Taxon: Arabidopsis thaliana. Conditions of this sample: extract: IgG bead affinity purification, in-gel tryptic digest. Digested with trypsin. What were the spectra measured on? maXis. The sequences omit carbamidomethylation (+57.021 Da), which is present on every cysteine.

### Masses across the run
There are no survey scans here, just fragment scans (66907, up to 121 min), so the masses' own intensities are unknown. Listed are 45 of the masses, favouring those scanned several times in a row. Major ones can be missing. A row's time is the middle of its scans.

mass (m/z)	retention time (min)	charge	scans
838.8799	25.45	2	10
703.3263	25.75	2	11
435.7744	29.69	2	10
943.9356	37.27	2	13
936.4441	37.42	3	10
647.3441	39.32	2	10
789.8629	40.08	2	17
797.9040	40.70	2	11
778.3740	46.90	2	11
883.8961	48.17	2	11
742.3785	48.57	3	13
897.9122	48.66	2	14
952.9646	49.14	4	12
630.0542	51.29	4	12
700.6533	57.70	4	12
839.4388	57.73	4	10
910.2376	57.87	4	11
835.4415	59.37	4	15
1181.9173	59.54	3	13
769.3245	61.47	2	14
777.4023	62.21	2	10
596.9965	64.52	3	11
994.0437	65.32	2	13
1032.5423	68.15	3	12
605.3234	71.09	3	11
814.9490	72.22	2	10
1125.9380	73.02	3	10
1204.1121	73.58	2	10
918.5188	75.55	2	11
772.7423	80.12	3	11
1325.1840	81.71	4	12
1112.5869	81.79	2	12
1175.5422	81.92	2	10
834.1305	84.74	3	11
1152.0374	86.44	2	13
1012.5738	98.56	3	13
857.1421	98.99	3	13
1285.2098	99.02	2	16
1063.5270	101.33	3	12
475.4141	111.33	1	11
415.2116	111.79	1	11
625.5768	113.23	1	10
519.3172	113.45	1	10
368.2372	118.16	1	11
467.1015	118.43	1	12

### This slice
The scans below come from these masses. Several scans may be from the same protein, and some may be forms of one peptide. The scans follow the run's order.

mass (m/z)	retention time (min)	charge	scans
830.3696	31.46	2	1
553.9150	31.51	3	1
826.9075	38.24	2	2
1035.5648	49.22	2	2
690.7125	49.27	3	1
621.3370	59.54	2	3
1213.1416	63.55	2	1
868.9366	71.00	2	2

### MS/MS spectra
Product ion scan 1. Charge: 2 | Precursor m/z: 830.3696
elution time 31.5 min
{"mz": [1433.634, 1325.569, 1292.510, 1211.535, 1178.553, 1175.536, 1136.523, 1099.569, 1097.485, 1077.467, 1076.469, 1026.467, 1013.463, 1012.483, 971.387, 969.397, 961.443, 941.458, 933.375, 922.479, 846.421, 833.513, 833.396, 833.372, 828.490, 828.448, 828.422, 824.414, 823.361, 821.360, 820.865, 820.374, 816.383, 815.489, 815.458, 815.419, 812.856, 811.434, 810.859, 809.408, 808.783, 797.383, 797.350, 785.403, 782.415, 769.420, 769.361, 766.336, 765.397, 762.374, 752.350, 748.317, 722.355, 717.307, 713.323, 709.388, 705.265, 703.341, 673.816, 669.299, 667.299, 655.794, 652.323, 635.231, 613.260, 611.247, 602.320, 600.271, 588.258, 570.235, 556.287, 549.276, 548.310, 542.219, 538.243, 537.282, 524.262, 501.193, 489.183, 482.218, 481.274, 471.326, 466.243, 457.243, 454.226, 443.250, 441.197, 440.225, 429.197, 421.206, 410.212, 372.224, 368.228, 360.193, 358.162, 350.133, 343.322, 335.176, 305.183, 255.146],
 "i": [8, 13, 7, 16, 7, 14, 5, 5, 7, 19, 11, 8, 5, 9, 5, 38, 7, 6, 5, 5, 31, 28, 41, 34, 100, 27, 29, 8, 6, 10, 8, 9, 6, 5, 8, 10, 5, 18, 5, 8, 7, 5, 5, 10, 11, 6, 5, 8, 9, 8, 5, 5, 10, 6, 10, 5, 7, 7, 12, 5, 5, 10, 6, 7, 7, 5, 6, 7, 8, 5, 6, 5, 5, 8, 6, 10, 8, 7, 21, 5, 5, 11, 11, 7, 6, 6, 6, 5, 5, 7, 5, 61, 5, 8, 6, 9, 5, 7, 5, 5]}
Peak annotations:
335.176: y3
613.260: y5
969.397: y9
1097.485: y10
1211.535: y11
655.794: y12^2
713.323: y13^2
350.133: b3
1325.569: b12
748.317: b14-H2O^2
821.360: precursor-H2O^2
Rank 1: SFDVNKPGSDYDGMK
Conf.: good, 90%
Source protein: protein-synthesizing GTPase (At2g18720, A0A384LFM7)

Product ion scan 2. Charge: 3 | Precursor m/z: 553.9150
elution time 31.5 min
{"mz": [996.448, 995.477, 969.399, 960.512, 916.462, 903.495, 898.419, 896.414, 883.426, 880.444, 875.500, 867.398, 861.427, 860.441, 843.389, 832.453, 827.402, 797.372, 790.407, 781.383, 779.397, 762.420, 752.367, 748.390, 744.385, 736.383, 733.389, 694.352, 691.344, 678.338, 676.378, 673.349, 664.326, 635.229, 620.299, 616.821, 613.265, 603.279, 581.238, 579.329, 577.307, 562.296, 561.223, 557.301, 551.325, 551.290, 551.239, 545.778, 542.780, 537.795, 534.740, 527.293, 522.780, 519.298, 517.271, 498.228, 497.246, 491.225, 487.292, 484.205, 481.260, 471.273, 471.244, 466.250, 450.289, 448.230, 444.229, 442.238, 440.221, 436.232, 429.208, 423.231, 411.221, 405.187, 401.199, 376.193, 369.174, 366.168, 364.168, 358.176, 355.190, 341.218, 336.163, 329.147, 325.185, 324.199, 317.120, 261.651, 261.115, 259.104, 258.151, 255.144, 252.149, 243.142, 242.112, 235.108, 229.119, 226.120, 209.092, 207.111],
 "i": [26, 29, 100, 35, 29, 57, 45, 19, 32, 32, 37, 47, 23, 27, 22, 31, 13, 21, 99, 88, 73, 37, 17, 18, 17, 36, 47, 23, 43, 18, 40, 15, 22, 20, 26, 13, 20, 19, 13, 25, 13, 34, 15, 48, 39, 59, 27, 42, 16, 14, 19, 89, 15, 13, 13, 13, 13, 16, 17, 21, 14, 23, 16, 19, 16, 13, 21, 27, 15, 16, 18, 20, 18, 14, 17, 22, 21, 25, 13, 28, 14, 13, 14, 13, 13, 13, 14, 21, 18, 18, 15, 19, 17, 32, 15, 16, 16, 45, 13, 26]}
Peak annotations:
613.265: y5
969.399: y9
235.108: b2
691.344: b6
827.402: b8-H2O
207.111: a2
Rank 1: SFDVNKPGSDYDGMK
Conf.: tentative, 60%
Alternative assignments: something else (tentative, 40%)
Source protein: protein-synthesizing GTPase (At2g18720, A0A384LFM7), if the peptide is right

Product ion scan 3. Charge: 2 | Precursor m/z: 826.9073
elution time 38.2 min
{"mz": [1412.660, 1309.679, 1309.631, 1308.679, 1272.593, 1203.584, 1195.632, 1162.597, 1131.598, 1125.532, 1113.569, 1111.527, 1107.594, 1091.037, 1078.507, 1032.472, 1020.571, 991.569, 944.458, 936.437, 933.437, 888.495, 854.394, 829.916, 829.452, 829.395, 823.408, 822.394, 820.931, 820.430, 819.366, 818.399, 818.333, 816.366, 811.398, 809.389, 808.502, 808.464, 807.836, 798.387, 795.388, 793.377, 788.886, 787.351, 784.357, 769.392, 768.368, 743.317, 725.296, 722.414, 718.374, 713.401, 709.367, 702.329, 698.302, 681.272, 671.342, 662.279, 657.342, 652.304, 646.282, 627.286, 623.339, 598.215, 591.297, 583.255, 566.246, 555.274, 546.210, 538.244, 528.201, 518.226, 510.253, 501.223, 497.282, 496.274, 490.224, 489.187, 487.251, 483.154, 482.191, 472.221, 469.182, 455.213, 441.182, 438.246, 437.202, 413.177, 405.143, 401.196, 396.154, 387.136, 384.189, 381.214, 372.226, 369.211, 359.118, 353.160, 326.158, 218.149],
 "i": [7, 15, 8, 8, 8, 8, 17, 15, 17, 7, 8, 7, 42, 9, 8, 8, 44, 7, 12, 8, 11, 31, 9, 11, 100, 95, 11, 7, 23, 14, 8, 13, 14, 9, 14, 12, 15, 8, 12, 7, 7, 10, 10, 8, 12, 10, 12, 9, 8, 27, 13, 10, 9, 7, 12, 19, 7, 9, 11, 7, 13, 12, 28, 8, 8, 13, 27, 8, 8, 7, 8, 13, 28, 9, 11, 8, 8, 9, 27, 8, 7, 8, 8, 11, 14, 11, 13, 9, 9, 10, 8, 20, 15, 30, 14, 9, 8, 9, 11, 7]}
Peak annotations:
218.149: y2
381.214: y3
510.253: y4
623.339: y5
722.414: y6
1020.571: y9
1107.594: y10
1308.679: y12
546.210: b5
818.333: b8
1272.593: b12
528.201: b5-H2O
1125.532: b11-H2O
818.399: precursor-NH3^2
Rank 1: ESQNSSGQIVLEYAK
Conf.: firm, 99%
Source protein: Transcriptional corepressor SEUSS (SEU, Q8W234)

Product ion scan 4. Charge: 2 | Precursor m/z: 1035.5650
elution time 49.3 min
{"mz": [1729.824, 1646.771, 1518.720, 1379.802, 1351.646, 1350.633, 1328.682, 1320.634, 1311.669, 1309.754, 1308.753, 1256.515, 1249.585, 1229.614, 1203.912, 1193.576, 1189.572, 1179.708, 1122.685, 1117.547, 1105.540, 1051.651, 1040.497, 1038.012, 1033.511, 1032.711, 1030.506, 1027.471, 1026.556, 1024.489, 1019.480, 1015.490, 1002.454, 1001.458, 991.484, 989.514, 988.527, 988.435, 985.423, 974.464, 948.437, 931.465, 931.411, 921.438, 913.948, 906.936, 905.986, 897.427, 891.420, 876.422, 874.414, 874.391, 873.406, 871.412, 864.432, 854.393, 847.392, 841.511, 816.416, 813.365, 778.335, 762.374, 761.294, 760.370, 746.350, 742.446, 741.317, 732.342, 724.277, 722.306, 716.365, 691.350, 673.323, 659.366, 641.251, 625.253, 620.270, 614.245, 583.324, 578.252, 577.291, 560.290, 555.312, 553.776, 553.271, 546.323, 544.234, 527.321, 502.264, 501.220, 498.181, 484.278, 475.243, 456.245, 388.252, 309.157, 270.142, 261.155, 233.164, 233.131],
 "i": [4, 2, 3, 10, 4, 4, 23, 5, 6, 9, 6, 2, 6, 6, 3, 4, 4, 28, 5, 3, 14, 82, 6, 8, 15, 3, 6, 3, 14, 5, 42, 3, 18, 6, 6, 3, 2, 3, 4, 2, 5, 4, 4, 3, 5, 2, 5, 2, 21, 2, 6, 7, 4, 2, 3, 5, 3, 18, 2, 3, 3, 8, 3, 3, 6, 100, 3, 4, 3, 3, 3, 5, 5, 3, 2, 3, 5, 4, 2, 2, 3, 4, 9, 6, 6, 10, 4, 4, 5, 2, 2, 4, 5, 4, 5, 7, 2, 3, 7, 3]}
Peak annotations:
388.252: y3
546.323: y5
742.446: y7
841.511: y8
1051.651: y10
1122.685: y11
1179.708: y12
1308.753: y13
1379.802: y14
261.155: b2
577.291: b5
691.350: b6
762.374: b7
891.420: b8
948.437: b9
1019.480: b10
1229.614: b12
1328.682: b13
673.323: b6-H2O
873.406: b8-H2O
874.391: b8-NH3
931.411: b9-NH3
1001.458: b10-H2O
1002.454: b10-NH3
1311.669: b13-NH3
233.164: a2
991.484: a10
1026.556: precursor-H2O^2
1309.754: y13 isotope
Rank 1: FITNTNAEGAPIVPVSAQLK
Conf.: firm, 99%
Source protein: protein-synthesizing GTPase (At2g18720, A0A384LFM7)

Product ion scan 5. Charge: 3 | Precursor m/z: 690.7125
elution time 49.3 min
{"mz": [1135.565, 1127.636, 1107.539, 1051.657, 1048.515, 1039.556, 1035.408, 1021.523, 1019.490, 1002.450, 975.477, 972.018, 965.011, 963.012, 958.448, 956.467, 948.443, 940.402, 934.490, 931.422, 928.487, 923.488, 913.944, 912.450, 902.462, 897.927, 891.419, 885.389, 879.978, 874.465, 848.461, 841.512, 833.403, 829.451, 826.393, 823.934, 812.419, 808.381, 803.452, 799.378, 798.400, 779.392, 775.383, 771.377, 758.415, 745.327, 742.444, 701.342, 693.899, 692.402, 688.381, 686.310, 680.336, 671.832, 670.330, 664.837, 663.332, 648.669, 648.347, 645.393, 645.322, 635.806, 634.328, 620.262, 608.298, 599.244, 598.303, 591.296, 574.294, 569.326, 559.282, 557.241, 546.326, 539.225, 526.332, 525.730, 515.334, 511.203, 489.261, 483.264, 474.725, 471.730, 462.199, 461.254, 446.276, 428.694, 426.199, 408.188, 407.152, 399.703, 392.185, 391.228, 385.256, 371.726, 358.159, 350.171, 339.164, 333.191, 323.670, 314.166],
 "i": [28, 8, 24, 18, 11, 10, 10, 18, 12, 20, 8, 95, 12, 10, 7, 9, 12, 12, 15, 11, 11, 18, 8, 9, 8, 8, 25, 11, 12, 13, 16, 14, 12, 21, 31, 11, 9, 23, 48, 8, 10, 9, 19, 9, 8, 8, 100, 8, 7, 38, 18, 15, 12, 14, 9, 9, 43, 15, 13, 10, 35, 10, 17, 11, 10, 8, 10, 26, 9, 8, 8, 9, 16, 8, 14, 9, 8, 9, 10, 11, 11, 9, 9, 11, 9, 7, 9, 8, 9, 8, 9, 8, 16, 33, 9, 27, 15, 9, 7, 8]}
Same neutral mass as scan 4, at another charge and at about the same time. Shared peaks include scan 4's b8, b9, b10, y5, y7, y8 and y10.
Peak annotations:
546.326: y5
645.393: y6
742.444: y7
371.726: y7^2
841.512: y8
1051.657: y10
526.332: y10^2
891.419: b8
948.443: b9
1019.490: b10
559.282: b5-H2O
931.422: b9-NH3
1002.450: b10-NH3
Rank 1: FITNTNAEGAPIVPVSAQLK
Conf.: good, 90%
Source protein: protein-synthesizing GTPase (At2g18720, A0A384LFM7)
Probable second peptide in the scan: EINSMLVEISDK, charge 2, m/z 689.35; its peaks: y5 591.296, y7 803.452, y8 934.490, y9 1021.523, y10 1135.565

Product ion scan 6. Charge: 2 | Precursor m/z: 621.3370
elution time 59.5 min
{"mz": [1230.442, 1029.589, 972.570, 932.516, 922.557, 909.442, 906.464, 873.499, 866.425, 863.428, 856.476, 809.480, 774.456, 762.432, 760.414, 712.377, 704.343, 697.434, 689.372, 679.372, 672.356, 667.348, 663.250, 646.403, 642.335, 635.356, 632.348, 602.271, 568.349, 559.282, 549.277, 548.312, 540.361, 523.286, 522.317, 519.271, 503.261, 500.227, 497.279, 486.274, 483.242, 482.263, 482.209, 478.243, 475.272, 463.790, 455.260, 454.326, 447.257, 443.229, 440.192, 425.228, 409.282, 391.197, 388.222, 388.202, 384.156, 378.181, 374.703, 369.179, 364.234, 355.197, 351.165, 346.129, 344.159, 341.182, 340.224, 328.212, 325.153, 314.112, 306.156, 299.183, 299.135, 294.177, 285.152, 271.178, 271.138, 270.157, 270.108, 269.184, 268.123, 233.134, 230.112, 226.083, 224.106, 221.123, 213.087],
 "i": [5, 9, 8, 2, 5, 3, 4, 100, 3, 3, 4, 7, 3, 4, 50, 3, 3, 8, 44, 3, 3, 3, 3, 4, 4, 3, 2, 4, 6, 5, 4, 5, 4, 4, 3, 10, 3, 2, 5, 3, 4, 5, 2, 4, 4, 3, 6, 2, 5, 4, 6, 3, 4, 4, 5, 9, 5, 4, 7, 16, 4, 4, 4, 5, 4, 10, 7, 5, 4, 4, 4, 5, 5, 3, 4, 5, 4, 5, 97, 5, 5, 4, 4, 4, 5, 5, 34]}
Peak annotations:
760.414: y7
1029.589: y9
213.087: b2
482.263: b4
285.152: b5^2
374.703: b7-NH3^2
Rank 1: DPLRSVPCGLK
Conf.: fair, 65%
Alternative assignments: something else (speculative, 35%)
Source protein: ARM repeat superfamily protein (At3g08947, A0A1I9LNM5), if the peptide is right

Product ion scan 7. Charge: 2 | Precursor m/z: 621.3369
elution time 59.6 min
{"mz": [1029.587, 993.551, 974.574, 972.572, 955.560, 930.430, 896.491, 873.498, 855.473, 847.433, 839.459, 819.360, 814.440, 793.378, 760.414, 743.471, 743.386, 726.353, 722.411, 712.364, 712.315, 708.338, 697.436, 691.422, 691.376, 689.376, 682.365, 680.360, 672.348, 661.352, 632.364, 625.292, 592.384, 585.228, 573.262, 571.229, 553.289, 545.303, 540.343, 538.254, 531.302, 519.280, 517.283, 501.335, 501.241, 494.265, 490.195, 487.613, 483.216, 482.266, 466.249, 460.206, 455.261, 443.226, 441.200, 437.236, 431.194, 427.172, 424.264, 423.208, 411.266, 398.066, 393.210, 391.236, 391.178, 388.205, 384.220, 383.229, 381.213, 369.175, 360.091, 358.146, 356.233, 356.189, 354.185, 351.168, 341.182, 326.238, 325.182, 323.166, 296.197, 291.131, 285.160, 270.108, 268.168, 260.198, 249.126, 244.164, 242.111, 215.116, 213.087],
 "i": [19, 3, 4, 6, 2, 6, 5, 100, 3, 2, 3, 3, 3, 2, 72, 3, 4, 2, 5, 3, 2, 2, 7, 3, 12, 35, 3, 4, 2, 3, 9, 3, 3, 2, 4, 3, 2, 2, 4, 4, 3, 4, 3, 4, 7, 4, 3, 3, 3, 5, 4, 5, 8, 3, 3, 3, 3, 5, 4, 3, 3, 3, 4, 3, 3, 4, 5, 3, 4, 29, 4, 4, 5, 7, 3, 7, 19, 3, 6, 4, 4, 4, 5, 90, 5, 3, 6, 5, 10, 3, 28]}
Peak annotations:
260.198: y2
760.414: y7
1029.587: y9
213.087: b2
482.266: b4
285.160: b5^2
743.386: y7-NH3
Rank 1: DPLRSVPCGLK
Conf.: fair, 75%
Alternative assignments: something else (speculative, 25%)
Source protein: ARM repeat superfamily protein (At3g08947, A0A1I9LNM5), if the peptide is right

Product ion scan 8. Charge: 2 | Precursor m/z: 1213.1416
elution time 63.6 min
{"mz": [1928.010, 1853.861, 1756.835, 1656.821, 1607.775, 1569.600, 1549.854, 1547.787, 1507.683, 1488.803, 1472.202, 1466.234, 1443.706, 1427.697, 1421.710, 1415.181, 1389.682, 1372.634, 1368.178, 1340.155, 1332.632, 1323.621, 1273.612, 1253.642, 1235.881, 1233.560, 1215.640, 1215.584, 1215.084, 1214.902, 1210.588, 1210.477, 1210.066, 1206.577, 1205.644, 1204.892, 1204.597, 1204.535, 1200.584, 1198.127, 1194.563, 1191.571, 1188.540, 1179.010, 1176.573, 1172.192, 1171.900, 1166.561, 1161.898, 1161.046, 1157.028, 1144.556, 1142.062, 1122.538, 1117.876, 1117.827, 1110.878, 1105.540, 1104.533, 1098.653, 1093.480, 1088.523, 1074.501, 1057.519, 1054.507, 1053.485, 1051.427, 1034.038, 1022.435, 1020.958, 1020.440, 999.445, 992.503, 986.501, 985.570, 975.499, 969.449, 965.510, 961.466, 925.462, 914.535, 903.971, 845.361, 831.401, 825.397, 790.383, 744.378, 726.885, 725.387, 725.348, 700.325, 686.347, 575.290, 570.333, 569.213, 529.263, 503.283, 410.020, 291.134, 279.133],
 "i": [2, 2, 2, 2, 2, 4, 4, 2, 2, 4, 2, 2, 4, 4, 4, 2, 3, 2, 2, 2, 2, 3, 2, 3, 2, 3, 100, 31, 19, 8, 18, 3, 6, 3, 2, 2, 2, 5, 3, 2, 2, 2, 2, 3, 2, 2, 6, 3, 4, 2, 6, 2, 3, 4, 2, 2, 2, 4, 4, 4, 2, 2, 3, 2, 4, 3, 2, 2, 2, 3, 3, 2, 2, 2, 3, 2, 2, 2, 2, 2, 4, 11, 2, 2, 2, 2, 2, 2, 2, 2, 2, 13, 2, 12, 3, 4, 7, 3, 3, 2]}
Peak annotations: none made
Rank 1: no confident match

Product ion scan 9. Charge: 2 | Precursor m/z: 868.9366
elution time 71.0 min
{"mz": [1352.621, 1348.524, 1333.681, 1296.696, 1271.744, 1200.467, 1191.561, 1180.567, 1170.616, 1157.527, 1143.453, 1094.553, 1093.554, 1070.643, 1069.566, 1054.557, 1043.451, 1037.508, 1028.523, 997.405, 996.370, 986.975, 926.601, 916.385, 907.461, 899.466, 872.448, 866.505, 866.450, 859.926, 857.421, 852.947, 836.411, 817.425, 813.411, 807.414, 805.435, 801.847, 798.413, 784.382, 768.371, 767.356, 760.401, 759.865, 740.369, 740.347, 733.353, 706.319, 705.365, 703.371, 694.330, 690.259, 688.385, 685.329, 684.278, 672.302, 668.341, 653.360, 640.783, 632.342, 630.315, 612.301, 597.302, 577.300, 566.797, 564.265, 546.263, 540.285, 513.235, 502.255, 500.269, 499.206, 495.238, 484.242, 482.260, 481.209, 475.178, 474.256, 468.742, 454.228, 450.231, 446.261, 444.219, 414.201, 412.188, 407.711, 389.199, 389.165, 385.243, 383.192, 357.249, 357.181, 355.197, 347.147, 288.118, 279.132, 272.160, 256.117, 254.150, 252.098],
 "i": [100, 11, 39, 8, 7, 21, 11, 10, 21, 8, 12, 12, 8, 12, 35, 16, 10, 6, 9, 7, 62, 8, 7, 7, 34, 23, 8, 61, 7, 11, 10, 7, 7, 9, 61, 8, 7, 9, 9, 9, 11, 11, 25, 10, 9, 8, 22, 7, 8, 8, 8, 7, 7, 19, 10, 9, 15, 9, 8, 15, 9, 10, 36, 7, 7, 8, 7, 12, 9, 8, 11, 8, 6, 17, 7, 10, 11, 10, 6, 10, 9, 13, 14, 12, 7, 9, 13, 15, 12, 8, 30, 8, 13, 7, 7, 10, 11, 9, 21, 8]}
Peak annotations:
446.261: y4
632.342: y5
703.371: y6
760.401: y7
907.461: y8
454.228: y8^2
1093.554: y9
1180.567: y10
1352.621: y12
733.353: y13^2
272.160: b3
385.243: b4
500.269: b5
759.865: y14-H2O^2
254.150: b3-H2O
482.260: b5-H2O
357.249: a4
859.926: precursor-H2O^2
Rank 1: LSAIN[Deamidated]GSWFGAWGLEK
Conf.: firm, 99%
Source protein: Long chain acyl-CoA synthetase 9, chloroplastic (LACS9, Q9CAP8)

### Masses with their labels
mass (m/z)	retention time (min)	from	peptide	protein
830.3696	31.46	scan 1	SFDVNKPGSDYDGMK	protein-synthesizing GTPase (A0A384LFM7)
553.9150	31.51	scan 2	SFDVNKPGSDYDGMK (uncertain)	protein-synthesizing GTPase (A0A384LFM7), if the peptide is right
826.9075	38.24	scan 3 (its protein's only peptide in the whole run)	ESQNSSGQIVLEYAK	SEU (rests on one peptide)
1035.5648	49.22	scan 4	FITNTNAEGAPIVPVSAQLK	protein-synthesizing GTPase (A0A384LFM7)
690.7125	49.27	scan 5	FITNTNAEGAPIVPVSAQLK	protein-synthesizing GTPase (A0A384LFM7)
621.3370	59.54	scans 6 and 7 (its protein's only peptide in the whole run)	DPLRSVPCGLK (uncertain)	ARM repeat superfamily protein (A0A1I9LNM5), if the peptide is right (rests on one peptide)
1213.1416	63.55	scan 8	not assigned	-
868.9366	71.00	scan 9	LSAIN[Deamidated]GSWFGAWGLEK	LACS9

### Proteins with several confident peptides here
- Scans 1, 4 and 5: 2 peptides of protein-synthesizing GTPase (At2g18720, A0A384LFM7). These scans cover residues 206-225 and 257-271 of its 470 residues. Scan 2 may belong here too.